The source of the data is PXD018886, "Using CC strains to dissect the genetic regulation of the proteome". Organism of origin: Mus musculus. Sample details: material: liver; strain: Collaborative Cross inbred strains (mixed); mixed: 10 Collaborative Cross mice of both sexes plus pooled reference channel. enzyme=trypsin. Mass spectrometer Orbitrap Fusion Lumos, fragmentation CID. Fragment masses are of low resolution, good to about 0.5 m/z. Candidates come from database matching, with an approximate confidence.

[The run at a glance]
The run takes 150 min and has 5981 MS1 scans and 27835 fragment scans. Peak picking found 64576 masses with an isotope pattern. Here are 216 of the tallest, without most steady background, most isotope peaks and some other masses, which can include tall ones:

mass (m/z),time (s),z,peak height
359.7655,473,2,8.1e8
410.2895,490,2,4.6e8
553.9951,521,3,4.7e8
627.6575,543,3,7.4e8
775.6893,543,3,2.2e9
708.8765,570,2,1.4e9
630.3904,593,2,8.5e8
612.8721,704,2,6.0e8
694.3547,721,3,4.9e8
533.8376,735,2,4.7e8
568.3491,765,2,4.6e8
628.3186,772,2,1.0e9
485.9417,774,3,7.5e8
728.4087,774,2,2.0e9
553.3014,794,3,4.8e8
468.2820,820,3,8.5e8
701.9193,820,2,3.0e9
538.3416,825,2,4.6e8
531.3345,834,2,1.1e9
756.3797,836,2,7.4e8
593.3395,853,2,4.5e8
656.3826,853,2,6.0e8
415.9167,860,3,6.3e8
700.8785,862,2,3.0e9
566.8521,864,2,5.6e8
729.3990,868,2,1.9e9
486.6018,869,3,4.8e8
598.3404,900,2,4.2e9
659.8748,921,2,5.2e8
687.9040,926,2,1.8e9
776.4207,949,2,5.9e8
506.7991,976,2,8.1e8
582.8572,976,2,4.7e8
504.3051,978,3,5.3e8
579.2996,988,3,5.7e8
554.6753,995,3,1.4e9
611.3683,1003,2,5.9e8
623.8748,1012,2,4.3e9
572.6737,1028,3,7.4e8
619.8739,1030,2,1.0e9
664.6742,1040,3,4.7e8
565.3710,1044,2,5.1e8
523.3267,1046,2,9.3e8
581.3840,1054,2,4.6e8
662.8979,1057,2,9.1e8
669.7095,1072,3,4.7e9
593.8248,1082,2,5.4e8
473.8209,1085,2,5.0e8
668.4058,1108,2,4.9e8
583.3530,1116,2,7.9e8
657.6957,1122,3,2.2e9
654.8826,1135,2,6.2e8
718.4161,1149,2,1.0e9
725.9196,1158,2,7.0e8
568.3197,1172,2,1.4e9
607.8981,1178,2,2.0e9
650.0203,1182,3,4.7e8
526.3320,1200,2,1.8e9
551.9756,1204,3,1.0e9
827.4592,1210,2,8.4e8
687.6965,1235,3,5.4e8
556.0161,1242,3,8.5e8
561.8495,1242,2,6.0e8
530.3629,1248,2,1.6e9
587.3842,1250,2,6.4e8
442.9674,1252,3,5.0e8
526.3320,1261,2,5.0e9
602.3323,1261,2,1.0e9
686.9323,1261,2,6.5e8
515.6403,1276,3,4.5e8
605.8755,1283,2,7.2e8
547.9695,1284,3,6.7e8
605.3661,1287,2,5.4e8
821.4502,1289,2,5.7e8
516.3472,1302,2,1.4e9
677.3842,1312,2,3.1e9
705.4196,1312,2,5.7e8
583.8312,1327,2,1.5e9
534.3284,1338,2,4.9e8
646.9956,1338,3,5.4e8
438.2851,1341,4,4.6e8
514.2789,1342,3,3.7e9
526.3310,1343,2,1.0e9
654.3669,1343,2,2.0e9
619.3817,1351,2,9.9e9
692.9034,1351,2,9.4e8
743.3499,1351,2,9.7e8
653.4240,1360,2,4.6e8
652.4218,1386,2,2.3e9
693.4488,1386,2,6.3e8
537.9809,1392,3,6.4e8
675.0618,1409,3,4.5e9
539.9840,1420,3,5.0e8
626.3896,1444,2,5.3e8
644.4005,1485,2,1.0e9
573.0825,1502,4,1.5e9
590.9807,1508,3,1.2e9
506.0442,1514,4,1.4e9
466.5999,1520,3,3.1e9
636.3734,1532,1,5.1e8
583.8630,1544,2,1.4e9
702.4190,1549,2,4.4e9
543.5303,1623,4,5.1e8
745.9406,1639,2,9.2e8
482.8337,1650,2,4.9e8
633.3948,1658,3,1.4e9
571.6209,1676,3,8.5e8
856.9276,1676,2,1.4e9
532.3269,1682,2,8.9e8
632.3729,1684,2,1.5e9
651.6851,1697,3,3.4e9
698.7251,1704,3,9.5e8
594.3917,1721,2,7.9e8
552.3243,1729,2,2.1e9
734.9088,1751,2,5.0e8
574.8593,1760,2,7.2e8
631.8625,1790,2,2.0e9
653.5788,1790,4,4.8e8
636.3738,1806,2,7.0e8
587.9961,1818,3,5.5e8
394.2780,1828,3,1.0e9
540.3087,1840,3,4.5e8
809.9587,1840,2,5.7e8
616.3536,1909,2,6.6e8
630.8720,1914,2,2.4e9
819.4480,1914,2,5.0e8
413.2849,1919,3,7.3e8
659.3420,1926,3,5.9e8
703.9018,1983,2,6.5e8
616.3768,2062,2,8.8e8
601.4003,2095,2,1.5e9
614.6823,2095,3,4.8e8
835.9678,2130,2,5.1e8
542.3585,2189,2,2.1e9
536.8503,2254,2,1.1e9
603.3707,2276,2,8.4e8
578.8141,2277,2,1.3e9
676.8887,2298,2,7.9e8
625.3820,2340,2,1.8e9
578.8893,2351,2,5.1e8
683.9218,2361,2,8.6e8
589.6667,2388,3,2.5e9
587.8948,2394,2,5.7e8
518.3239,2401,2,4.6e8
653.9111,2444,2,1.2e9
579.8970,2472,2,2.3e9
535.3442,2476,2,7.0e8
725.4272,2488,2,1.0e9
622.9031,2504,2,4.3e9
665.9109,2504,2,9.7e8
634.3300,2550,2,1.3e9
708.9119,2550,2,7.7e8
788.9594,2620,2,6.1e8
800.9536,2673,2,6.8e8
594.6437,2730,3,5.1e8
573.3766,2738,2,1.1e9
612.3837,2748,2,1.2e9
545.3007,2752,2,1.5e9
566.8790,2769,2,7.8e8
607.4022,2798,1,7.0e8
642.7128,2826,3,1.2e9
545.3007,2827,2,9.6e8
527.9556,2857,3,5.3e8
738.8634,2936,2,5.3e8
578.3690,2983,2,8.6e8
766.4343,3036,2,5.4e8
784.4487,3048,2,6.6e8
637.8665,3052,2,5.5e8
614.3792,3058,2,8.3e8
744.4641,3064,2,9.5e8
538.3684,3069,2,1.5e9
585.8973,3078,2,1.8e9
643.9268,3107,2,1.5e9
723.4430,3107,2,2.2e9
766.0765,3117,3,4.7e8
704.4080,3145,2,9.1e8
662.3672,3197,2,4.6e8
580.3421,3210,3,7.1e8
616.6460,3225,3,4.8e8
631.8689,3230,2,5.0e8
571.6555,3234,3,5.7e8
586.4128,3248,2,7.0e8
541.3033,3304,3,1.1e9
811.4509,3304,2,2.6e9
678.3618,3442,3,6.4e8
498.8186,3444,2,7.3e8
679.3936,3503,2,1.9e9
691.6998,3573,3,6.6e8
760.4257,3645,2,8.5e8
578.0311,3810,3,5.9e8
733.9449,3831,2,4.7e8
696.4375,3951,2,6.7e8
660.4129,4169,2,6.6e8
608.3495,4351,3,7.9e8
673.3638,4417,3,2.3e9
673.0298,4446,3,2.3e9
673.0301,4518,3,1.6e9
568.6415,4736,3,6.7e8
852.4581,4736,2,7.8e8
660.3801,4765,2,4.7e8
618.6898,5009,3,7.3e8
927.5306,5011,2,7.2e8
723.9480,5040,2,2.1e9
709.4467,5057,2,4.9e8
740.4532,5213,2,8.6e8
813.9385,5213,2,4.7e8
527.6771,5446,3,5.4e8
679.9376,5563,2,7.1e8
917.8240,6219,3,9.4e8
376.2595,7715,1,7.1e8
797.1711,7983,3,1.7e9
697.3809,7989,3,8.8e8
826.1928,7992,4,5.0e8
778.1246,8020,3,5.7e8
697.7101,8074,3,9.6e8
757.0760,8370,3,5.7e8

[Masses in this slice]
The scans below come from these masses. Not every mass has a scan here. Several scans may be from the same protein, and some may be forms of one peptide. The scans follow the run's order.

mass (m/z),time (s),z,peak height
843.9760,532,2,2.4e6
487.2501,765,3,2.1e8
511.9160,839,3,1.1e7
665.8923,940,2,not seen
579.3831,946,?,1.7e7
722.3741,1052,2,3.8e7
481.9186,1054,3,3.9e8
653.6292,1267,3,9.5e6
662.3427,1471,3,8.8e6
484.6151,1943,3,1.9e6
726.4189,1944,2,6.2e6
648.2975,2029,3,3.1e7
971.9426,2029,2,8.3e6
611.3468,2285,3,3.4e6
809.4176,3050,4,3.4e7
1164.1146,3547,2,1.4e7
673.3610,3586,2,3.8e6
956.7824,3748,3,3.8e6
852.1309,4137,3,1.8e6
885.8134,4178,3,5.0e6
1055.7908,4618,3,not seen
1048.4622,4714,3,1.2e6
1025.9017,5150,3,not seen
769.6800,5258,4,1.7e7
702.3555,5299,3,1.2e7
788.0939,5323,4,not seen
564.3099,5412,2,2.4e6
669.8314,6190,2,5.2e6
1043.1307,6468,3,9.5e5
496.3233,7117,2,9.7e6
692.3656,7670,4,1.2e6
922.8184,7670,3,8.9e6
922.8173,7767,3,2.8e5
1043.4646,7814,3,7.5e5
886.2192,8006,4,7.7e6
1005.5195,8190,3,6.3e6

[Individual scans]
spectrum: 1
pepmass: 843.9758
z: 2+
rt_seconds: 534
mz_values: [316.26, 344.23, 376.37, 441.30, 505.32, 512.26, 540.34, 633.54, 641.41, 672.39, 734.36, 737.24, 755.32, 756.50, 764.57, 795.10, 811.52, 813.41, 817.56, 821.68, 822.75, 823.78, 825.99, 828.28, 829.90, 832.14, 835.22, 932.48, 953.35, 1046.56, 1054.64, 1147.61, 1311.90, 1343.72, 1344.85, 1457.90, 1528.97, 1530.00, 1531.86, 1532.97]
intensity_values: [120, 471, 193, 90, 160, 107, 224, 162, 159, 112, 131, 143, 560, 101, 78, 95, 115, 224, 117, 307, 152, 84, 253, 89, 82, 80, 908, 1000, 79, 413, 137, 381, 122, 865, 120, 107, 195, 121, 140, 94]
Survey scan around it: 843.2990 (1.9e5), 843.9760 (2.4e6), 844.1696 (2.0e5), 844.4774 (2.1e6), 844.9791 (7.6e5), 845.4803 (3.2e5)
Candidates: {"[+229.1629]-NPVTNPTTQEK[+229.1629]": "firm, 99%"}
Peak identities: y1 +K[+229.1629] = 376.37, y2 +E = 505.32, y3 +Q = 633.54, y4 +T = 734.36, y6 +PT = 932.48, y7 +N = 1046.56, y8 +T = 1147.61, y10 +PV = 1343.72, y10++ = 672.39, b1 +[+229.1629]-N = 344.23, b2 +P = 441.30, b3 +V = 540.34, b4 +T = 641.41, b5 +N = 755.32, b7 +PT = 953.35, b8 +T = 1054.64, a1 = 316.26, a3 = 512.26, parent-H2O++ = 835.22, b5 isotope = 756.50, y10 isotope = 1344.85

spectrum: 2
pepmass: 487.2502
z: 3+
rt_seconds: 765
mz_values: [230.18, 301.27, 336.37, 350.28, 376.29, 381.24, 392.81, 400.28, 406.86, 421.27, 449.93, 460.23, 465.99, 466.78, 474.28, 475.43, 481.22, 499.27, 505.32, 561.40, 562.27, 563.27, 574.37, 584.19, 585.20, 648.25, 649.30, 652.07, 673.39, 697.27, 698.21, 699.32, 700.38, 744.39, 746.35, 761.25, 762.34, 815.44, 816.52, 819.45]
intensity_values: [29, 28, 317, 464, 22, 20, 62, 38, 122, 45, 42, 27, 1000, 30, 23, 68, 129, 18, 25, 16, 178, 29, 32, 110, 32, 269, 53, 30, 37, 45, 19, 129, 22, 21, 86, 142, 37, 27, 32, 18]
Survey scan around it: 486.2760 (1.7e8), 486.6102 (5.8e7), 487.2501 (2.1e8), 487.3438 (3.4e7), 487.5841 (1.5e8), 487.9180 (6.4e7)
Candidates: {"[+229.1629]-QFGHIYM[+15.9949]YR": "firm, 99%"}
Peak identities: y4 = 648.25, y5 +I = 761.25, y6++ +H = 449.93, b2 +[+229.1629]-QF = 505.32, b3 +G = 562.27, b4 +H = 699.32, b4++ = 350.28, b5++ +I = 406.86, parent-H2O+++ = 481.22, b3 isotope = 563.27, y4 isotope = 649.30, b4 isotope = 700.38, y5 isotope = 762.34

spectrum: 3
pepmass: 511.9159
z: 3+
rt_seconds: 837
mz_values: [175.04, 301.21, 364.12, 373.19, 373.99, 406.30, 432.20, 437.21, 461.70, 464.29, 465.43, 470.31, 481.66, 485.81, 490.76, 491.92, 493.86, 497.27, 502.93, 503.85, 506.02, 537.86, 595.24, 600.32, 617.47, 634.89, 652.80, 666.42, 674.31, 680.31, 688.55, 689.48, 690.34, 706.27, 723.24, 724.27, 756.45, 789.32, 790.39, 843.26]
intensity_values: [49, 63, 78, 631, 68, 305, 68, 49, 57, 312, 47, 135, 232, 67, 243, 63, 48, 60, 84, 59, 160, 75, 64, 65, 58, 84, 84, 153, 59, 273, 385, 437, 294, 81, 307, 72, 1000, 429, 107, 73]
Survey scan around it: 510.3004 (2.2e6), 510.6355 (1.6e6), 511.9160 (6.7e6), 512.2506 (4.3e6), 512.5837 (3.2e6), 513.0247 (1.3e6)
Candidates: {"[+229.1629]-AYPIDQYPC[+57.0215]R and a sodium ion in place of a proton (+21.982 Da), position not fixed by the fragments": "tentative, 40%", "other": "tentative, 60%"}
Peak identities: y1 +R = 175.04, y3 +PC[+57.0215] = 432.20, y4 +Y = 595.24, y5 +Q = 723.24, y9++ = 617.47, b1 +[+229.1629]-A = 301.21, b2 +Y = 464.29, b4 +PI = 674.31, b5++ +D[+21.9819] = 406.30, b6++ +Q = 470.31, b8++ +YP = 600.32, b9++ +C[+57.0215] = 680.31, y5-NH3 = 706.27, y6-NH3 = 843.26, parent-H2O+++ = 506.02, b2 isotope = 465.43, y5 isotope = 724.27

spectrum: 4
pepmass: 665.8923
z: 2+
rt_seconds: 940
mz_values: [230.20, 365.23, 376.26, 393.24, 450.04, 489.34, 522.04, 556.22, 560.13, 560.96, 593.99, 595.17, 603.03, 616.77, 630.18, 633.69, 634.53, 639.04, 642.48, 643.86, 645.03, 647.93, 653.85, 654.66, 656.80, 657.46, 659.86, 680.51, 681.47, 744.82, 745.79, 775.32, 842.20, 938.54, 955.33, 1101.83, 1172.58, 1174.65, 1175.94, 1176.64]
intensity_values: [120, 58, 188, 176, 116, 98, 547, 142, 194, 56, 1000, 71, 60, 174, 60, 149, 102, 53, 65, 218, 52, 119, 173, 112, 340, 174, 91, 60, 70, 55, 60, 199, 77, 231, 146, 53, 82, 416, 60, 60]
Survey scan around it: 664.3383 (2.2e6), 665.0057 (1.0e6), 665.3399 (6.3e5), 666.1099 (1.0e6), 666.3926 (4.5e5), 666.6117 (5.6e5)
Candidates: {"[+229.1629]-YYNTALK[+229.1629]": "good, 95%"}
Peak identities: y1 +K[+229.1629] = 376.26, y2 +L = 489.34, y3 +A = 560.13, y5 +NT = 775.32, y6 +Y = 938.54, b1 +[+229.1629]-Y = 393.24, b2 +Y = 556.22, b5 +NTA = 842.20, b6 +L = 955.33, a1 = 365.23, a3 = 642.48, parent-H2O++ = 656.80, y3 isotope = 560.96

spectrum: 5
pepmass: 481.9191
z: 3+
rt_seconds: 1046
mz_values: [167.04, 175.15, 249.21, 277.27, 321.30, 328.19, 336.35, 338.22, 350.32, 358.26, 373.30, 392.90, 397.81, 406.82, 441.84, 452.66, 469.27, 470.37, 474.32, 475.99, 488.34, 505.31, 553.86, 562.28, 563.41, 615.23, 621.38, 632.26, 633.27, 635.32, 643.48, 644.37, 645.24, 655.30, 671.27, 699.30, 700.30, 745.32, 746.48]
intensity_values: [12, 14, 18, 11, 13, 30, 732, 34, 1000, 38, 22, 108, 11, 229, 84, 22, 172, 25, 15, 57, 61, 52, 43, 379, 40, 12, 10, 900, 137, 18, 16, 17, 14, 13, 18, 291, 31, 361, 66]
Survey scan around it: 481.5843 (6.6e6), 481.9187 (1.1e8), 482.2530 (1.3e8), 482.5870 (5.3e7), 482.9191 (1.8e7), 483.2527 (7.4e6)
Relative to scan 2, the neutral mass is about 15.99 Da lighter. The peaks in common include that scan's b2, b3, b4, b4++ and b5++. Shifted by that mass, divided by the ion's charge: that scan's y4 to 632.26, y5 to 745.32, y6++ to 441.84.
Candidates: {"[+229.1629]-QFGHIYMYR": "firm, 99%"}
Peak identities: y2 +YR = 338.22, y3 +M = 469.27, y4 +Y = 632.26, y5 +I = 745.32, y5++ = 373.30, y6++ +H = 441.84, b1 +[+229.1629]-Q = 358.26, b2 +F = 505.31, b3 +G = 562.28, b4 +H = 699.30, b4++ = 350.32, b5++ +I = 406.82, b7++ +YM = 553.86, parent-H2O+++ = 475.99, b3 isotope = 563.41, y4 isotope = 633.27, b4 isotope = 700.30, y5 isotope = 746.48

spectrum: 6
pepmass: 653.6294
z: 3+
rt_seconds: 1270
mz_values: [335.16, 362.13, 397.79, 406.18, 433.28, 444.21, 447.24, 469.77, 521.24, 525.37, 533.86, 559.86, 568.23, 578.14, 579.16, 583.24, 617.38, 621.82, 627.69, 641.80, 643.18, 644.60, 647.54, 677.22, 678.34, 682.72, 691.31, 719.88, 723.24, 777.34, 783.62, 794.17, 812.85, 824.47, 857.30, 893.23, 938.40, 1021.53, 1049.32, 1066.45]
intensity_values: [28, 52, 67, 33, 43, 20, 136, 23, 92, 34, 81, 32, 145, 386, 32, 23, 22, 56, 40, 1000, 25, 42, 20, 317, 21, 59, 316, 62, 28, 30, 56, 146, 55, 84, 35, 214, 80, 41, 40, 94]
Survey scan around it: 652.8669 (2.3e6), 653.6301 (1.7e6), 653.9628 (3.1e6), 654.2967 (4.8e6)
Candidates: {"[+229.1629]-C[+57.0215]ADM[+15.9949]AVQNFVGDAC[+57.0215]R": "firm, 99%"}
Peak identities: y2 +C[+57.0215]R = 335.16, y3 +A = 406.18, y4 +D = 521.24, y5 +G = 578.14, y6 +V = 677.22, y7 +F = 824.47, y8 +N = 938.40, y8++ = 469.77, y9 +Q = 1066.45, y9++ = 533.86, y10++ +V = 583.24, b4 = 723.24, b5 +A = 794.17, b6++ +V = 447.24, b7 +Q = 1021.53, b8++ +N = 568.23, b9++ +F = 641.80, b10++ +V = 691.31, b11++ +G = 719.88, b13++ +DA = 812.85, a2 = 433.28, b6 or b14++ = 893.23, y5 isotope = 579.16, y6 isotope = 678.34

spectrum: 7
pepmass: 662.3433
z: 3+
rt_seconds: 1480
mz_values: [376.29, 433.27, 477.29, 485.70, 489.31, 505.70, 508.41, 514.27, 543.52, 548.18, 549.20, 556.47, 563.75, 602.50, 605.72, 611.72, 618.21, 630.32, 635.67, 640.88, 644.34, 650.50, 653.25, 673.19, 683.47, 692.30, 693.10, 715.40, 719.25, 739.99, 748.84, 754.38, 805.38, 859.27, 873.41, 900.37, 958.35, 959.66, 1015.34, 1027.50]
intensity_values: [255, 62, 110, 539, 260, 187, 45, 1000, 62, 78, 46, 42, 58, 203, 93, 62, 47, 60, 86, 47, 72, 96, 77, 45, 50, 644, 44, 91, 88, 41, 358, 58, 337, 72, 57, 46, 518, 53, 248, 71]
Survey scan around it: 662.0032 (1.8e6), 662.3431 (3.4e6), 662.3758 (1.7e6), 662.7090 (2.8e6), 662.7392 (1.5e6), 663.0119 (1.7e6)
Candidates: {"[+229.1629]-DVNDWVGPPNNN[+0.9840]GK[+229.1629]": "good, 95%"}
Peak identities: y1 +K[+229.1629] = 376.29, y2 +G = 433.27, y3 +N[+0.9840] = 548.18, y6 +PNN = 873.41, y7++ +P = 485.70, y8 +G = 1027.50, y8++ = 514.27, y9++ +V = 563.75, b4 = 673.19, b5 +W = 859.27, b6 +V = 958.35, b7 +G = 1015.34, b9++ +PP = 605.72, b11++ +NN = 719.25, b13++ +N[+0.9840]G = 805.38, y4-H2O = 644.34, y7-NH3++ = 477.29, b10-H2O++ = 653.25

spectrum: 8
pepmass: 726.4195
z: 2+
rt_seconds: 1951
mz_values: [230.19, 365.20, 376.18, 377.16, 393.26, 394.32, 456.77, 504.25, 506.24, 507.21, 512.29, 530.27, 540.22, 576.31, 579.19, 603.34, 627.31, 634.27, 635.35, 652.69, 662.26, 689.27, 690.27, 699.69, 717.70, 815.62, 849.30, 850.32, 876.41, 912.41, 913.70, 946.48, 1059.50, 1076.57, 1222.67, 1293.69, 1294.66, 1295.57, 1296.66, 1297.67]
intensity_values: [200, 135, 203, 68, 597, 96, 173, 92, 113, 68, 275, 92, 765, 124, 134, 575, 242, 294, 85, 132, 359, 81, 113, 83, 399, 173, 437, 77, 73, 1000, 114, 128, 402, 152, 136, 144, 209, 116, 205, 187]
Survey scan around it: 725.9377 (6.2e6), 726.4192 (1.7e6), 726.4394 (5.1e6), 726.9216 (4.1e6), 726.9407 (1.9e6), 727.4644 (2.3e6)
Candidates: {"[+229.1629]-YFPPDVQK[+229.1629]": "firm, 99%"}
Peak identities: y1 +K[+229.1629] = 376.18, y2 +Q = 504.25, y3 +V = 603.34, y5 +PD = 815.62, y6 +P = 912.41, y6++ = 456.77, y7 +F = 1059.50, y7++ = 530.27, b1 +[+229.1629]-Y = 393.26, b2 +F = 540.22, b5 +PPD = 849.30, b7 +VQ = 1076.57, a1 = 365.20, a2 = 512.29, parent-H2O++ = 717.70, y1 isotope = 377.16, b1 isotope = 394.32, b5 isotope = 850.32

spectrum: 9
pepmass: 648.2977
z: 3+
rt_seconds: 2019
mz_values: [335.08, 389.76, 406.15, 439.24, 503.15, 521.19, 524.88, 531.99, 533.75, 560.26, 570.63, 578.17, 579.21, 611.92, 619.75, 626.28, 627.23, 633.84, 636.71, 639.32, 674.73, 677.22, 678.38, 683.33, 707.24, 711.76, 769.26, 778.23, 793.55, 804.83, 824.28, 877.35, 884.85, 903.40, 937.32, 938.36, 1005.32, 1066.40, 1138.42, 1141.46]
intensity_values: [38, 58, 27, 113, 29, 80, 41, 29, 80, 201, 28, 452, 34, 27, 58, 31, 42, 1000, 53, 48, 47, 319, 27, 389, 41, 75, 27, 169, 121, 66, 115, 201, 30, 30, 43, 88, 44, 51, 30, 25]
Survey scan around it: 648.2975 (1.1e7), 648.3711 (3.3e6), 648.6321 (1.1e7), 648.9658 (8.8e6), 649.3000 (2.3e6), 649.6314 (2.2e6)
Relative to scan 6, this peptide measures about 16.00 Da lighter. Shared peaks include that scan's y3, y4, y5, y6, y7, y8, y9 and y9++. Shifted by that mass, divided by the ion's charge: scan 6's b4 to 707.24, b5 to 778.23, b6++ to 439.24, b7 to 1005.32, b8++ to 560.26.
Candidates: {"[+229.1629]-C[+57.0215]ADMAVQNFVGDAC[+57.0215]R": "firm, 99%"}
Peak identities: y2 +C[+57.0215]R = 335.08, y3 +A = 406.15, y4 +D = 521.19, y5 +G = 578.17, y6 +V = 677.22, y7 +F = 824.28, y8 +N = 938.36, y9 +Q = 1066.40, y9++ = 533.75, b4 = 707.24, b5 +A = 778.23, b6 +V = 877.35, b6++ = 439.24, b7 +Q = 1005.32, b8++ +N = 560.26, b9++ +F = 633.84, b10++ +V = 683.33, b11++ +G = 711.76, b13++ +DA = 804.83, b14++ +C[+57.0215] = 884.85, y5 isotope = 579.21, y6 isotope = 678.38

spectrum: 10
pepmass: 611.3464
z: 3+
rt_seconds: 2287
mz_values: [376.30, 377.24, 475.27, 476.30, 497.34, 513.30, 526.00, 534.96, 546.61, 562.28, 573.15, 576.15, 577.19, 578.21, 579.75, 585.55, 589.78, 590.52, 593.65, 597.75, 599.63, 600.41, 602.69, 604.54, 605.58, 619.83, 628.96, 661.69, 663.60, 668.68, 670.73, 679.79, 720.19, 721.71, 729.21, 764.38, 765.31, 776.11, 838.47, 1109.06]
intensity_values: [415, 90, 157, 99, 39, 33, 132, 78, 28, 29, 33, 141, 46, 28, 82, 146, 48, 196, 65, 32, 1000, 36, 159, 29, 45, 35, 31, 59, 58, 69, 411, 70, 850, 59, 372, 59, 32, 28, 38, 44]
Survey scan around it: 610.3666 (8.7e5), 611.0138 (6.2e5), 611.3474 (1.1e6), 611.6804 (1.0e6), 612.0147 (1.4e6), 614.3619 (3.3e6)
Candidates: {"[+229.1629]-VM[+15.9949]GTFSTVTSTVK[+229.1629]": "firm, 99%"}
Peak identities: y1 +K[+229.1629] = 376.30, y2 +V = 475.27, y5 +TST = 764.38, y9++ = 599.63, b8++ = 534.96, b9++ +T = 585.55, b10++ +S = 628.96, b12++ +TV = 729.21, b10-H2O++ = 619.83, b12-H2O++ = 720.19, b8-H2O++ or y8++ = 526.00, y3 or b9-H2O++ = 576.15, y1 isotope = 377.24, y5 isotope = 765.31

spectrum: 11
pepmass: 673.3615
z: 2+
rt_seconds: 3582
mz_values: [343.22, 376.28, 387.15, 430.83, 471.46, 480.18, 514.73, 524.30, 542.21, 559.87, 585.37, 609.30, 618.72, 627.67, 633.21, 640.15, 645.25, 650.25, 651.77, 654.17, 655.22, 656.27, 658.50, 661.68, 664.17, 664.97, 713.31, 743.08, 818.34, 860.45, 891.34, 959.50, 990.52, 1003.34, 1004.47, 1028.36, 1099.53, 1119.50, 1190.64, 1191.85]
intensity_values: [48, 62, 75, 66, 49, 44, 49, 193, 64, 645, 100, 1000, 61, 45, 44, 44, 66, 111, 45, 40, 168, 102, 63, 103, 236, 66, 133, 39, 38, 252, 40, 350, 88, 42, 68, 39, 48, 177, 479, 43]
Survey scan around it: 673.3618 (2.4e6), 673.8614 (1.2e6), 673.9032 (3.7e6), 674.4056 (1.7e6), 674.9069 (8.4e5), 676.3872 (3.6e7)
Candidates: {"[+229.1629]-LLEQFVC[+57.0215]AH": "firm, 99%"}
Peak identities: y3 +C[+57.0215]AH = 387.15, y5 +FV = 633.21, y8 +LEQ = 1003.34, b1 +[+229.1629]-L = 343.22, b3 +LE = 585.37, b4 +Q = 713.31, b5 +F = 860.45, b6 +V = 959.50, b7 +C[+57.0215] = 1119.50, b8 +A = 1190.64, parent-H2O++ = 664.17

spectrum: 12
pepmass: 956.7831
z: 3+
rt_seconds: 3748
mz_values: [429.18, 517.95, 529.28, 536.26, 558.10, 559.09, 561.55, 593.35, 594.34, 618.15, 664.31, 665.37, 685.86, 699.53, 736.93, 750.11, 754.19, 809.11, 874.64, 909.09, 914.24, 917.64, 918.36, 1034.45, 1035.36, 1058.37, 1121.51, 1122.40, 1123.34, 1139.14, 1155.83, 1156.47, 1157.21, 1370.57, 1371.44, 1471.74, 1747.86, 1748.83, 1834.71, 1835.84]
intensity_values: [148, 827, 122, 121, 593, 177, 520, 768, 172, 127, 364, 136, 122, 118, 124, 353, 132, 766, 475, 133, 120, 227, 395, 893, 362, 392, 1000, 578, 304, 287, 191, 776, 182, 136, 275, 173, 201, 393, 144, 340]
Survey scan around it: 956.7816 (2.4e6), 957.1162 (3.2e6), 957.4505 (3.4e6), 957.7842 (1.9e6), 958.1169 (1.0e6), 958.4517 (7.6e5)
Candidates: {"NQWEPVC[+57.0215]GENGVTYISPC[+57.0215]LAGC[+57.0215]K[+229.1629]": "firm, 99%"}
Peak identities: y2 +C[+57.0215]K[+229.1629] = 536.26, y3 +G = 593.35, y4 +A = 664.31, y7 +PC[+57.0215]L = 1034.45, y7++ = 517.95, y8 +S = 1121.51, y8++ = 561.55, y9++ +I = 618.15, y10++ +Y = 699.53, y11++ +T = 750.11, y17++ = 1058.37, y19++ +PV = 1156.47, b3 +NQW = 429.18, b4 +E = 558.10, b6 +PV = 754.19, b7 +C[+57.0215] = 914.24, b12 = 1370.57, b12++ = 685.86, b13 +T = 1471.74, b15 +YI = 1747.86, b15++ = 874.64, b16 +S = 1834.71, b16++ = 918.36, b14-H2O++ = 809.11, b16-H2O++ = 909.09, b4 isotope = 559.09, y3 isotope = 594.34, y4 isotope = 665.37, y7 isotope = 1035.36, y8 isotope = 1122.40

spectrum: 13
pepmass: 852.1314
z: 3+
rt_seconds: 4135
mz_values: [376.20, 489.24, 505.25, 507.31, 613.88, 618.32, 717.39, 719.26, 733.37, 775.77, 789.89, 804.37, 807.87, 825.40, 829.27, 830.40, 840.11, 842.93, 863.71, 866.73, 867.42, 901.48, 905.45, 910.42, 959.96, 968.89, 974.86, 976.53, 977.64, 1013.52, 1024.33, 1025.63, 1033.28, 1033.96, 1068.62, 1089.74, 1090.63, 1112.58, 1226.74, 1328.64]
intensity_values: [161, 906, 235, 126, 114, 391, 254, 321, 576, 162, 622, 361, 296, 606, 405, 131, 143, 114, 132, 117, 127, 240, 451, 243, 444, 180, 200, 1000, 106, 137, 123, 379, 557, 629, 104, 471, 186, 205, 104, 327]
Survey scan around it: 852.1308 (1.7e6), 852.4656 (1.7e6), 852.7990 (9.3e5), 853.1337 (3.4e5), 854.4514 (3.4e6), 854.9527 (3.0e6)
Candidates: {"[+229.1629]-SGDPQDLAVTDHLATSVLEK[+229.1629]": "firm, 99%"}
Peak identities: y1 +K[+229.1629] = 376.20, y2 +E = 505.25, y3 +L = 618.32, y4 +V = 717.39, y5 +S = 804.37, y6 +T = 905.45, y7 +A = 976.53, y8 +L = 1089.74, y9 +H = 1226.74, y9++ = 613.88, y14++ = 863.71, y17++ +PQD = 1033.96, b3 +[+229.1629]-SGD = 489.24, b6 +PQD = 829.27, b8 +LA = 1013.52, b8++ = 507.31, b9 +V = 1112.58, b11 +TD = 1328.64, b12++ +H = 733.37, b13++ +L = 789.89, b14++ +A = 825.40, b17++ +TSV = 968.89, b18++ +L = 1025.63, b16-H2O++ = 910.42, b17-H2O++ = 959.96, b15-NH3++ or b15-H2O++ = 867.42, b6 isotope = 830.40, y7 isotope = 977.64, y8 isotope = 1090.63

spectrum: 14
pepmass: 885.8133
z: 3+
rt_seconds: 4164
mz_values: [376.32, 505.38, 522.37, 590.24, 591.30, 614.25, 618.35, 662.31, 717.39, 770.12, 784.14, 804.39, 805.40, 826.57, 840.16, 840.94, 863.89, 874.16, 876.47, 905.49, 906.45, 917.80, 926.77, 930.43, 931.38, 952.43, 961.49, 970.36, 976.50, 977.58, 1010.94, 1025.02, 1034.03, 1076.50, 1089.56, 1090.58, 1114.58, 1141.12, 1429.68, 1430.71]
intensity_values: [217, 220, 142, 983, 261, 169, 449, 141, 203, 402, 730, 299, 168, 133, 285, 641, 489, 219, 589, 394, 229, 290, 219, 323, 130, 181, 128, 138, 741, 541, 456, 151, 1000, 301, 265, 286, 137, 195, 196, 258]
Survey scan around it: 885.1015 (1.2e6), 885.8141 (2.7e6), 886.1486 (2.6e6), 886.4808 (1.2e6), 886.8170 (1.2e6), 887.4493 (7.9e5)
Against scan 13, the neutral mass is about 101.05 Da heavier. Shared peaks include scan 13's y3, y4, y5, y6, y7, y8, y14++ and y17++. Shifted by that mass, divided by the ion's charge: scan 13's b3 to 590.24 (b4 here), b6 to 930.43 (b7 here), b8 to 1114.58 (b9 here), b11 to 1429.68 (b12 here), b12++ to 784.14 (b13++ here).
Candidates: {"[+229.1629]-TSGDPQDLAVTDHLATSVLEK[+229.1629]": "firm, 99%"}
Peak identities: y1 +K[+229.1629] = 376.32, y2 +E = 505.38, y3 +L = 618.35, y4 +V = 717.39, y5 +S = 804.39, y6 +T = 905.49, y7 +A = 976.50, y8 +L = 1089.56, y14++ = 863.89, y17++ +PQD = 1034.03, b4 = 590.24, b7 +PQD = 930.43, b8++ +L = 522.37, b9 +A = 1114.58, b12 +VTD = 1429.68, b13++ +H = 784.14, b16++ +LAT = 926.77, b17++ +S = 970.36, b19++ +VL = 1076.50, y10-H2O++ = 662.31, y15+++ or y9++ = 614.25, b18-H2O++ or b18-NH3++ = 1010.94, y17-NH3++ or y17-H2O++ = 1025.02, b4 isotope = 591.30, y5 isotope = 805.40, y6 isotope = 906.45, b7 isotope = 931.38, y7 isotope = 977.58

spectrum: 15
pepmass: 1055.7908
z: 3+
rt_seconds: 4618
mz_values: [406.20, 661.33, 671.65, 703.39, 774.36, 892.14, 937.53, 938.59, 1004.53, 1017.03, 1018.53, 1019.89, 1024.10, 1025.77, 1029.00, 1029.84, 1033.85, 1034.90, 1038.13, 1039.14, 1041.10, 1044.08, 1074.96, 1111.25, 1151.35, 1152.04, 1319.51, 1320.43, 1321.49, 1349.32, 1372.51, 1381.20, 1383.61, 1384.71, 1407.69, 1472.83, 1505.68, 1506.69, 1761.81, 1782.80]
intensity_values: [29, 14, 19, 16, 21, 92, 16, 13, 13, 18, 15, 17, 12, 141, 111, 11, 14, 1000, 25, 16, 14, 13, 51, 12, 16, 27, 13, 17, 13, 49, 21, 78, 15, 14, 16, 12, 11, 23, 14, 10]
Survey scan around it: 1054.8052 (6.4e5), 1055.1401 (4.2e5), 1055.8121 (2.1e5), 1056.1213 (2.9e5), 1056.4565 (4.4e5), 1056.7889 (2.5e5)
Candidates: {"[+229.1629]-ETSNIYDGSAFC[+57.0215]ADM[+15.9949]AVQNFVGDAC[+57.0215]R with a sodium ion in place of a proton (+21.982 Da); the site is not settled": "tentative, 40%", "other": "tentative, 60%"}
Peak identities: y3 +AC[+57.0215]R = 406.20, b4 = 661.33, b5 +I = 774.36, b6 +Y = 937.53, b14++ = 892.14

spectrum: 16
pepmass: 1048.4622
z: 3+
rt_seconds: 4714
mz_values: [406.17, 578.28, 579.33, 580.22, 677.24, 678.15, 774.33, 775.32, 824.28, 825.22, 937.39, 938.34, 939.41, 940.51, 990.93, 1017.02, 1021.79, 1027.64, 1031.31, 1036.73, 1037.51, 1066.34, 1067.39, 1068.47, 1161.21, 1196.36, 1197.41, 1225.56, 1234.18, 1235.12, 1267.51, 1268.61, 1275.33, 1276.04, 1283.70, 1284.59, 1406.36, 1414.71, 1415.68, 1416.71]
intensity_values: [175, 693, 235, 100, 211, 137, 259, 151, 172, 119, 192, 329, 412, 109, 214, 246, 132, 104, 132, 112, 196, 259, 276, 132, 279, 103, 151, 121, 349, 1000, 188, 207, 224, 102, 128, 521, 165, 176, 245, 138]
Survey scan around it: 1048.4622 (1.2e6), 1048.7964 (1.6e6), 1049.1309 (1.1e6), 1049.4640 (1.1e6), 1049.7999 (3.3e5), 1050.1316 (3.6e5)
Against scan 6, this peptide measures about 1184.50 Da heavier. Shared peaks include scan 6's y3, y5, y6, y7, y8 and y9. Moved by the same mass, divided by the ion's charge: that scan's b9++ to 1234.18 (b20++ here), b10++ to 1283.70 (b21++ here).
Candidates: {"[+229.1629]-ETSNIYDGSAFC[+57.0215]ADM[+15.9949]AVQNFVGDAC[+57.0215]R": "good, 90%"}
Peak identities: y3 +AC[+57.0215]R = 406.17, y5 +GD = 578.28, y6 +V = 677.24, y7 +F = 824.28, y8 +N = 938.34, y9 +Q = 1066.34, b5 = 774.33, b6 +Y = 937.39, b9 +DGS = 1196.36, b10 +A = 1267.51, b11 +F = 1414.71, b20++ = 1234.18, b21++ +V = 1283.70, y19-H2O++ = 1037.51, y5 isotope = 579.33, b5 isotope = 775.32, y7 isotope = 825.22

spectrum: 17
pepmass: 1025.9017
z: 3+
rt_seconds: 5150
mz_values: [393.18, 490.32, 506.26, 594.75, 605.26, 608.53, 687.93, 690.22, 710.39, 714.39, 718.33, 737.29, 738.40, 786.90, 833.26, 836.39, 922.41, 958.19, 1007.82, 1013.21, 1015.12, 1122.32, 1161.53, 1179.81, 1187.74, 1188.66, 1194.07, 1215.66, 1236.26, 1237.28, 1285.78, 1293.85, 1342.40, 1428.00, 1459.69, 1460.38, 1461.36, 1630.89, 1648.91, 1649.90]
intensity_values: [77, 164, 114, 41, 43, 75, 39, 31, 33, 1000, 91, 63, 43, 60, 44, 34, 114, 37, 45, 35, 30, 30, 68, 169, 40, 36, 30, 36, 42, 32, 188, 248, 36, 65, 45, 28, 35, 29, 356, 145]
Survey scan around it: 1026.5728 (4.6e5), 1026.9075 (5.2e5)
Candidates: {"[+229.1629]-YLPSPAK[+229.1629]PDPNLYNTLDLN[+0.9840]GGK[+229.1629]": "firm, 99%"}
Peak identities: y3 +GGK[+229.1629] = 490.32, y4 +N[+0.9840] = 605.26, y5 +L = 718.33, y6 +D = 833.26, y9 +NTL = 1161.53, y13 = 1648.91, y20++ = 1285.78, b1 +[+229.1629]-Y = 393.18, b2 +L = 506.26, b4 +PS = 690.22, b7 +PAK[+229.1629] = 1215.66, b7++ = 608.53, b9 +PD = 1428.00, b9++ = 714.39, b13++ = 958.19, b14++ +N = 1015.12, b16++ +TL = 1122.32, b17++ +D = 1179.81, b18++ +L = 1236.26, b19++ +N[+0.9840] = 1293.85, y11-H2O++ = 710.39, y13-H2O = 1630.89, a7 = 1187.74, y15-NH3++ or y15-H2O++ = 922.41, y13 isotope = 1649.90

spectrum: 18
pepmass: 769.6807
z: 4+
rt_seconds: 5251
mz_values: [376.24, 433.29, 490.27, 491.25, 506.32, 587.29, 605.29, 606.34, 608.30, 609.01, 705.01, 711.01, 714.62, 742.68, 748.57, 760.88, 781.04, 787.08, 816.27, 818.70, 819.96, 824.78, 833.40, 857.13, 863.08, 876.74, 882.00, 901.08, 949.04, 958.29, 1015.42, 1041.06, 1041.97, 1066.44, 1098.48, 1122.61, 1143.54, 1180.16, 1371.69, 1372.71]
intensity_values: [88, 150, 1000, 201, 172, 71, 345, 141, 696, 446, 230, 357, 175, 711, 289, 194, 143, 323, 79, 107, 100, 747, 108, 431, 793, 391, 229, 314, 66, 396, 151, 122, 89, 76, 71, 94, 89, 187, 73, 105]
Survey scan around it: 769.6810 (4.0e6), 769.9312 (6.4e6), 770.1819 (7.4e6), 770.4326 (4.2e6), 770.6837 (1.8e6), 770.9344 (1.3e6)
Same neutral mass as scan 17, in a different charge state, but 2 min later. Shared peaks include scan 17's b7++, b9++, b13++, b14++, b16++, y3, y4 and y6.
Candidates: {"[+229.1629]-YLPSPAK[+229.1629]PDPNLYNTLDLN[+0.9840]GGK[+229.1629]": "fair, 80%", "[+229.1629]-YLPSPAK[+229.1629]PDPNLYN[+0.9840]TLDLNGGK[+229.1629]": "speculative, 10%"}
Peak identities, taking the likeliest candidate: y1 +K[+229.1629] = 376.24, y2 +G = 433.29, y3 +G = 490.27, y4 +N[+0.9840] = 605.29, y6 +DL = 833.40, y13++ = 824.78, b2 +[+229.1629]-YL = 506.32, b7++ = 608.30, b9++ +PD = 714.62, b11++ +PN = 819.96, b12++ +L = 876.74, b13++ +Y = 958.29, b14++ +N = 1015.42, b16++ +TL = 1122.61, y4-H2O = 587.29, y9-H2O = 1143.54, b13-H2O++ = 949.04, y3 isotope = 491.25, y4 isotope = 606.34

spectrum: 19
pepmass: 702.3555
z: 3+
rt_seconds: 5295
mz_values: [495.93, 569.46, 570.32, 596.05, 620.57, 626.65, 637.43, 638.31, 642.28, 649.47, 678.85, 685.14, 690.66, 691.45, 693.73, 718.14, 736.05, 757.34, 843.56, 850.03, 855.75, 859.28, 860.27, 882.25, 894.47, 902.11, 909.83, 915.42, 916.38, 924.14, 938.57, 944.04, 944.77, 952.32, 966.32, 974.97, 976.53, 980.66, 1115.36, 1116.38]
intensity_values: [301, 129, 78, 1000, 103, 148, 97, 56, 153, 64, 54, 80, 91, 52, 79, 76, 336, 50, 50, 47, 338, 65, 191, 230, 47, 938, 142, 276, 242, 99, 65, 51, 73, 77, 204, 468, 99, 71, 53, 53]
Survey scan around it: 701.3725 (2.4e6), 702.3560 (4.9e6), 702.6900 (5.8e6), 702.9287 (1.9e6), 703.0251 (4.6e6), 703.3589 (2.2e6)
Candidates: no peptide assigned

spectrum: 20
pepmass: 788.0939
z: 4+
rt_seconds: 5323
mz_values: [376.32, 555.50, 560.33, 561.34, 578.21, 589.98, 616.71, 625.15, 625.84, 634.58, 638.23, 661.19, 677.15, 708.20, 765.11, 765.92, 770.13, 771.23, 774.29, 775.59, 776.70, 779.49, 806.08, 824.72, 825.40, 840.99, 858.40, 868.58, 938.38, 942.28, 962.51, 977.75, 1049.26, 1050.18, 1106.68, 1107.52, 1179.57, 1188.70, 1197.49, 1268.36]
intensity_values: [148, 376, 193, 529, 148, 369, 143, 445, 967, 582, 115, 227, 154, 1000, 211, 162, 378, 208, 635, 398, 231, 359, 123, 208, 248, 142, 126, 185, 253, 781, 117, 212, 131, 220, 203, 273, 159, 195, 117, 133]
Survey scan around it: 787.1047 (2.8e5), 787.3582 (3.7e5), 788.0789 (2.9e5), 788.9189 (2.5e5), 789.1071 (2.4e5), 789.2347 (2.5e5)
Candidates: {"[+229.1629]-ETSNIYDGSAFC[+57.0215]ADMAVQNFVGDAC[+57.0215]R with a sodium ion in place of a proton (+21.982 Da) (unlocalised)": "tentative, 40%", "other": "tentative, 60%"}
Peak identities: y5 = 578.21, y6 +V = 677.15, y8 +NF = 938.38, y15++ = 868.58, y16++ +F = 942.28, y17++ +A = 977.75, y21++ = 1188.70, b4 = 661.19, b5 +I = 774.29, y19++ or y9-NH3 = 1049.26, b18++ or y20++ = 1106.68, y21-H2O++ or b9-NH3 = 1179.57

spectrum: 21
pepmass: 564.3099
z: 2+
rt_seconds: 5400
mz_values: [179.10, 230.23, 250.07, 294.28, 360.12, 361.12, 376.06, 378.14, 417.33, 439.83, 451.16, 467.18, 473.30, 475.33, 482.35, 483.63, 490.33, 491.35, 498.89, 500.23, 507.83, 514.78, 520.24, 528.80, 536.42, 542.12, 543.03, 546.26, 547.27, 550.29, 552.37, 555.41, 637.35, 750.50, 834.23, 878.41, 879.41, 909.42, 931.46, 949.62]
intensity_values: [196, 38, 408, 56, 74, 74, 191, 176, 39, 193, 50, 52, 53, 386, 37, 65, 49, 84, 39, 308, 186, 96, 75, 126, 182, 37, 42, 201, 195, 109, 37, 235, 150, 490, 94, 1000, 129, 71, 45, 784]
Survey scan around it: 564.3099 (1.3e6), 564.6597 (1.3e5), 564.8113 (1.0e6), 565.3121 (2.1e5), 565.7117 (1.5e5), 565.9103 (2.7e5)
Candidates: {"[+229.1629]-IFFIQAC[+57.0215]": "good, 90%", "[+229.1629]-LFFIQAC[+57.0215]": "speculative, 5%"}
Peak identities, taking the likeliest candidate: y1 +C[+57.0215] = 179.10, y2 +A = 250.07, y3 +Q = 378.14, y4 +I = 491.35, b2 +[+229.1629]-IF = 490.33, b3 +F = 637.35, b4 +I = 750.50, b5 +Q = 878.41, b6 +A = 949.62, y3-H2O = 360.12, y3-NH3 = 361.12, b6-H2O = 931.46, parent-H2O++ = 555.41, b5 isotope = 879.41

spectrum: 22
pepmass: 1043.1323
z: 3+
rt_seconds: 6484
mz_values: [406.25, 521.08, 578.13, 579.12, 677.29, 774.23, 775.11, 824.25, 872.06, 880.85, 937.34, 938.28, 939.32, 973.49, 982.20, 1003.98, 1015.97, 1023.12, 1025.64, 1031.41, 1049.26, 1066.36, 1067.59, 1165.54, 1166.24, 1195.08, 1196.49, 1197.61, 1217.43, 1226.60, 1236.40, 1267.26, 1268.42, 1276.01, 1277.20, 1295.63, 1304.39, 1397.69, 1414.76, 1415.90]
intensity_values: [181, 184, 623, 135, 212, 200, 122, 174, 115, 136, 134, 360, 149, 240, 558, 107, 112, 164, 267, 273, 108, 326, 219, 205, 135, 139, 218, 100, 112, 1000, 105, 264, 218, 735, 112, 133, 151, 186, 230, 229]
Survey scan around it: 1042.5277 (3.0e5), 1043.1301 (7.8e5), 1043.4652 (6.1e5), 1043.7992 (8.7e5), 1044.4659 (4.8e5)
Compared with scan 16, the neutral mass is about 15.99 Da lighter. Recurring here: scan 16's b9, b11, y3, y5, y6, y7, y8 and y9. Moved by the same mass, divided by the ion's charge: scan 16's b21++ to 1276.01.
Candidates: {"[+229.1629]-ETSNIYDGSAFC[+57.0215]ADMAVQNFVGDAC[+57.0215]R": "firm, 99%"}
Peak identities: y3 +AC[+57.0215]R = 406.25, y4 +D = 521.08, y5 +G = 578.13, y6 +V = 677.29, y7 +F = 824.25, y8 +N = 938.28, y9 +Q = 1066.36, y10 +V = 1165.54, y11 +A = 1236.40, b5 = 774.23, b6 +Y = 937.34, b9 +DGS = 1196.49, b11 +AF = 1414.76, b14++ +C[+57.0215]AD = 880.85, b16++ +MA = 982.20, b17++ +V = 1031.41, b21++ = 1276.01, b22++ +G = 1304.39, y9-NH3 = 1049.26, b14-H2O++ = 872.06, y5 isotope = 579.12, b5 isotope = 775.11, y8 isotope = 939.32, b9 isotope = 1197.61, b11 isotope = 1415.90

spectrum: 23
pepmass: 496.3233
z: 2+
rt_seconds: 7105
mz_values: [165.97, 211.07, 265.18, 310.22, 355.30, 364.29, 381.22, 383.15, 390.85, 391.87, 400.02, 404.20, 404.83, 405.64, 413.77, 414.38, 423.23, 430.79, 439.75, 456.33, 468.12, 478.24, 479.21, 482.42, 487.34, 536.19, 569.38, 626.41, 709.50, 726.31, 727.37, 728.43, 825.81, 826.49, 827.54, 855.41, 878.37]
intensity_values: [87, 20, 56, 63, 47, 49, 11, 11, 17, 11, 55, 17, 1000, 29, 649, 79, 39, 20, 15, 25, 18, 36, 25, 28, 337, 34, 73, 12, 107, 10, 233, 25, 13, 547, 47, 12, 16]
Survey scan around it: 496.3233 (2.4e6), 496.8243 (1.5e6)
Candidates: {"[+229.1629]-LLIGTVF": "good, 95%"}
Peak identities: y1 +F = 165.97, y2 +V = 265.18, y4 +GT = 423.23, y5 +I = 536.19, b2 +[+229.1629]-LL = 456.33, b3 +I = 569.38, b4 +G = 626.41, b5 +T = 727.37, b6 +V = 826.49, b5-H2O = 709.50, parent-H2O++ = 487.34, b5 isotope = 728.43, b6 isotope = 827.54

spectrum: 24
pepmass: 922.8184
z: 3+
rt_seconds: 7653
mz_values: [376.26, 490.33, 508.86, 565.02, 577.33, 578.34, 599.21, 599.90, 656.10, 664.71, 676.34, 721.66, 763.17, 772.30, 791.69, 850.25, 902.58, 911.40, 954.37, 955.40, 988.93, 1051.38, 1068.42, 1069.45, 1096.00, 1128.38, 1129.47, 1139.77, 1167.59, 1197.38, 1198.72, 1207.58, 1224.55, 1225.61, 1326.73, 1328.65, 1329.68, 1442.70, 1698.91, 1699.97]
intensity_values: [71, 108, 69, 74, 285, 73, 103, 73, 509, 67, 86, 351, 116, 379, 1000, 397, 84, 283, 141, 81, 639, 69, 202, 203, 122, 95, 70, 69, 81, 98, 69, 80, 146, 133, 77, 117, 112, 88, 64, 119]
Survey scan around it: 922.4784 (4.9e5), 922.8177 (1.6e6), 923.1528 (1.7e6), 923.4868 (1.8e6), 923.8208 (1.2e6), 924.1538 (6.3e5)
Candidates: {"[+229.1629]-C[+57.0215]PQGDDILSILTGVNYDVSNK[+229.1629]": "firm, 99%"}
Peak identities: y1 +K[+229.1629] = 376.26, y2 +N = 490.33, y3 +S = 577.33, y4 +V = 676.34, y6 +YD = 954.37, y7 +N = 1068.42, y8 +V = 1167.59, y9 +G = 1224.55, b6 = 902.58, b8 +IL = 1128.38, b8++ = 565.02, b10 +SI = 1328.65, b10++ = 664.71, b11++ +L = 721.66, b12++ +T = 772.30, b14 +GV = 1698.91, b14++ = 850.25, b16++ +NY = 988.93, b18++ +DV = 1096.00, y7-NH3 = 1051.38, y9-NH3 = 1207.58, b9-H2O = 1197.38, b10-H2O++ = 656.10, b12-H2O++ = 763.17, y5 or b13-H2O++ = 791.69, y3 isotope = 578.34, y6 isotope = 955.40, b8 isotope = 1129.47, y9 isotope = 1225.61, b10 isotope = 1329.68

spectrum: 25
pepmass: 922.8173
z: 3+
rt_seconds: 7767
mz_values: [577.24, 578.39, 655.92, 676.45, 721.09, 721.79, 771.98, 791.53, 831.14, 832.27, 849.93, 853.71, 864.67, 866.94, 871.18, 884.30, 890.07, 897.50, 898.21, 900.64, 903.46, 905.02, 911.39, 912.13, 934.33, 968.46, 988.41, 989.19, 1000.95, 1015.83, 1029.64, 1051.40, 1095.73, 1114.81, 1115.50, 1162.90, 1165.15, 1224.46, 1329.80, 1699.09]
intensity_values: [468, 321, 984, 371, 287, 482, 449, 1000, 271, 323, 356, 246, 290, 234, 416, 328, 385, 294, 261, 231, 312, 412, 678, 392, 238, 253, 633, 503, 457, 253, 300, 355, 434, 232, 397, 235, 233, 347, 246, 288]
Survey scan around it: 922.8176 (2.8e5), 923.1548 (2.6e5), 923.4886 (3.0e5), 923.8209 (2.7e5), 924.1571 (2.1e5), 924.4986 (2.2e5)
The same precursor as scan 24, but 2 min later. The peaks in common include scan 24's b11++, b12++, b14, b14++, b18++, y3, y4 and y9.
Candidates: {"[+229.1629]-C[+57.0215]PQGDDILSILTGVNYDVSNK[+229.1629]": "good, 90%"}
Peak identities: y3 +SNK[+229.1629] = 577.24, y4 +V = 676.45, y5 +D = 791.53, y9 = 1224.46, b11++ = 721.79, b12++ +T = 771.98, b14 +GV = 1699.09, b14++ = 849.93, b16++ +NY = 988.41, b18++ +DV = 1095.73, b6-H2O = 884.30, b10-H2O++ = 655.92, b15-H2O++ = 898.21

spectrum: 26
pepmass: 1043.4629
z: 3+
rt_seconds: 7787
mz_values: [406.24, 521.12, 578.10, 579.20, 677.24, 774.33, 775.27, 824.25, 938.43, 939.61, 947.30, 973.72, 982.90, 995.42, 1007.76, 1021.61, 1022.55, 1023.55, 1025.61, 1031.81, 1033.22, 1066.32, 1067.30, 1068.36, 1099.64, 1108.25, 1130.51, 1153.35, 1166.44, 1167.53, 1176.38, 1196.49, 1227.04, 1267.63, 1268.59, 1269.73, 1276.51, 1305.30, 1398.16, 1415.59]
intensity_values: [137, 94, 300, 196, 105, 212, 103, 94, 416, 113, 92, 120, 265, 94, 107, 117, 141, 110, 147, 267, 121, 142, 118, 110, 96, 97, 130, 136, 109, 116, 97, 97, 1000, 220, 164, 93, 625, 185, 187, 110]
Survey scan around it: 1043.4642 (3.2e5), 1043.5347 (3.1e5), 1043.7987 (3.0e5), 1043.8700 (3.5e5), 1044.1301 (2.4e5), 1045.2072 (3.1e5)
Candidates: {"[+229.1629]-ETSNIYDGSAFC[+57.0215]ADMAVQNFVGDAC[+57.0215]R at M+1": "speculative, 30%", "[+229.1629]-ETSN[+0.9840]IYDGSAFC[+57.0215]ADMAVQNFVGDAC[+57.0215]R": "speculative, 20%", "[+229.1629]-ETSNIYDGSAFC[+57.0215]ADMAVQ[+0.9840]NFVGDAC[+57.0215]R": "speculative, 10%", "[+229.1629]-ETSNIYDGSAFC[+57.0215]ADMAVQN[+0.9840]FVGDAC[+57.0215]R": "speculative, 10%", "other": "speculative, 30%"}
Peak identities, taking the likeliest candidate: y3 +AC[+57.0215]R = 406.24, y4 +D = 521.12, y5 +G = 578.10, y6 +V = 677.24, y7 +F = 824.25, y8 +N = 938.43, y9 +Q = 1066.32, b5 = 774.33, b9 = 1196.49, b10 +A = 1267.63, b17++ = 1031.81, b17-H2O++ = 1022.55, b5 isotope = 775.27, y8 isotope = 939.61, y9 isotope = 1067.30, b10 isotope = 1268.59

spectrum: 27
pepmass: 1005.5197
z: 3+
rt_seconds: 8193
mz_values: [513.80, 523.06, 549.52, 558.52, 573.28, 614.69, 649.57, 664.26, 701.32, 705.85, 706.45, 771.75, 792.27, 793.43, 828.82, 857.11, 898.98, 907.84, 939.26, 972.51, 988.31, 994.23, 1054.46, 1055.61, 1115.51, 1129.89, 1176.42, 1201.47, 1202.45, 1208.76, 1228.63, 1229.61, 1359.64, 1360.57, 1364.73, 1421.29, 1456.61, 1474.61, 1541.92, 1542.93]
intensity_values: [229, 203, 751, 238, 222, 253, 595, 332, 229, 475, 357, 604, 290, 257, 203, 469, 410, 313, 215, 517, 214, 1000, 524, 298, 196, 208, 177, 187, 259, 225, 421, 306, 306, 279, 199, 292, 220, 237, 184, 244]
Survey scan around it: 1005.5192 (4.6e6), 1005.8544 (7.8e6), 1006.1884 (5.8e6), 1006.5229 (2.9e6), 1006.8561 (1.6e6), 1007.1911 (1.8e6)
Candidates: {"[+229.1629]-TEIQQQSALSLLNGTFDFQNDFLR": "firm, 99%"}
Peak identities: y5 = 664.26, y6 +Q = 792.27, y8 +DF = 1054.46, y9 +F = 1201.47, y11 +GT = 1359.64, b3 +[+229.1629]-TEI = 573.28, b4 +Q = 701.32, b8 = 1115.51, b9 +L = 1228.63, b12 +SLL = 1541.92, b12++ = 771.75, b13++ +N = 828.82, b14++ +G = 857.11, b15++ +T = 907.84, b19++ = 1176.42, y12-NH3 = 1456.61, y8 isotope = 1055.61, b9 isotope = 1229.61, y11 isotope = 1360.57

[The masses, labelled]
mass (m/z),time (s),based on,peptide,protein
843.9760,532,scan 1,[+229.1629]-NPVTNPTTQEK[+229.1629],Slco1b2
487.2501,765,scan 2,[+229.1629]-QFGHIYM[+15.9949]YR,Uroc1
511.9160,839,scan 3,[+229.1629]-AYPIDQYPC[+57.0215]R + a sodium ion in place of a proton (+21.982 Da) (site open) (only a guess),"Uroc1, if the peptide is right"
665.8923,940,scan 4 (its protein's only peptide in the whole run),[+229.1629]-YYNTALK[+229.1629],Igh (rests on one peptide)
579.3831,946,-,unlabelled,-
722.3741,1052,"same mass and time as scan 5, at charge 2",[+229.1629]-QFGHIYMYR,Uroc1
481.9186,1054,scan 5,[+229.1629]-QFGHIYMYR,Uroc1
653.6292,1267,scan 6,[+229.1629]-C[+57.0215]ADM[+15.9949]AVQNFVGDAC[+57.0215]R,Uroc1
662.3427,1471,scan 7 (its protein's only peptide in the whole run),[+229.1629]-DVNDWVGPPNNN[+0.9840]GK[+229.1629],Amy1 (rests on one peptide)
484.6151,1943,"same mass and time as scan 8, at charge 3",[+229.1629]-YFPPDVQK[+229.1629],Uroc1
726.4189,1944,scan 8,[+229.1629]-YFPPDVQK[+229.1629],Uroc1
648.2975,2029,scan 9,[+229.1629]-C[+57.0215]ADMAVQNFVGDAC[+57.0215]R,Uroc1
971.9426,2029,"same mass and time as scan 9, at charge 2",[+229.1629]-C[+57.0215]ADMAVQNFVGDAC[+57.0215]R,Uroc1
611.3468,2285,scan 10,[+229.1629]-VM[+15.9949]GTFSTVTSTVK[+229.1629],Srpra
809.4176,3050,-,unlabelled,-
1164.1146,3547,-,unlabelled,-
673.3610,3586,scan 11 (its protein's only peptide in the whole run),[+229.1629]-LLEQFVC[+57.0215]AH,Mrps18b (rests on one peptide)
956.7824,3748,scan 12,NQWEPVC[+57.0215]GENGVTYISPC[+57.0215]LAGC[+57.0215]K[+229.1629],Slco1b2
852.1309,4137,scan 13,[+229.1629]-SGDPQDLAVTDHLATSVLEK[+229.1629],Uroc1
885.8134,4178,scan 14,[+229.1629]-TSGDPQDLAVTDHLATSVLEK[+229.1629],Uroc1
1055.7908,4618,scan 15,"[+229.1629]-ETSNIYDGSAFC[+57.0215]ADM[+15.9949]AVQNFVGDAC[+57.0215]R, carrying a sodium ion in place of a proton (+21.982 Da) at an undetermined site (only a guess)","Uroc1, if the peptide is right"
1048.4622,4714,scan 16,[+229.1629]-ETSNIYDGSAFC[+57.0215]ADM[+15.9949]AVQNFVGDAC[+57.0215]R,Uroc1
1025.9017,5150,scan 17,[+229.1629]-YLPSPAK[+229.1629]PDPNLYNTLDLN[+0.9840]GGK[+229.1629],Slc4a1
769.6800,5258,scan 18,[+229.1629]-YLPSPAK[+229.1629]PDPNLYNTLDLN[+0.9840]GGK[+229.1629] (site uncertain),Slc4a1
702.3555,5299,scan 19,unlabelled,-
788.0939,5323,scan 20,"[+229.1629]-ETSNIYDGSAFC[+57.0215]ADMAVQNFVGDAC[+57.0215]R and a sodium ion in place of a proton (+21.982 Da), position not fixed by the fragments (only a guess)","Uroc1, if the peptide is right"
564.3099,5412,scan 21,[+229.1629]-IFFIQAC[+57.0215],Casp8 (or a close relative)
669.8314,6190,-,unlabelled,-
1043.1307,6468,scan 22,[+229.1629]-ETSNIYDGSAFC[+57.0215]ADMAVQNFVGDAC[+57.0215]R,Uroc1
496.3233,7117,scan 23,[+229.1629]-LLIGTVF,Pon1
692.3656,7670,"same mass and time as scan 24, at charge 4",[+229.1629]-C[+57.0215]PQGDDILSILTGVNYDVSNK[+229.1629],Casp8
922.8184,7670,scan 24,[+229.1629]-C[+57.0215]PQGDDILSILTGVNYDVSNK[+229.1629],Casp8
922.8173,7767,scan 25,[+229.1629]-C[+57.0215]PQGDDILSILTGVNYDVSNK[+229.1629],Casp8
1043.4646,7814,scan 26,[+229.1629]-ETSNIYDGSAFC[+57.0215]ADMAVQNFVGDAC[+57.0215]R at M+1 (only a guess),"Uroc1, if the peptide is right"
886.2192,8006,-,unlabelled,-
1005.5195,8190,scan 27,[+229.1629]-TEIQQQSALSLLNGTFDFQNDFLR,Srpra

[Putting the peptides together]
- Scans 1 and 12: 2 peptides of Solute carrier organic anion transporter family member 1B2 (Slco1b2, Q9JJL3). These scans cover residues 301-311 and 463-485 of its 689 residues.
- Scans 2, 5, 6, 8, 9, 13, 14, 16 and 22: 6 peptides of Urocanate hydratase (Uroc1, Q8VC12). These scans cover residues 51-58, 70-78, 454-474 and 557-582 of its 676 residues. Scans 3, 15, 20 and 26 may belong here too.
- Scans 10 and 27: 2 peptides of Signal recognition particle receptor subunit alpha (Srpra, Q9DBG7). These scans cover residues 96-119 and 372-384 of its 636 residues.
- Scans 21, 24 and 25: 2 peptides of Caspase-8 (Casp8, O89110). These scans cover residues 356-362 and 435-455 of its 480 residues. 1 of the peptides could also come from a close relative.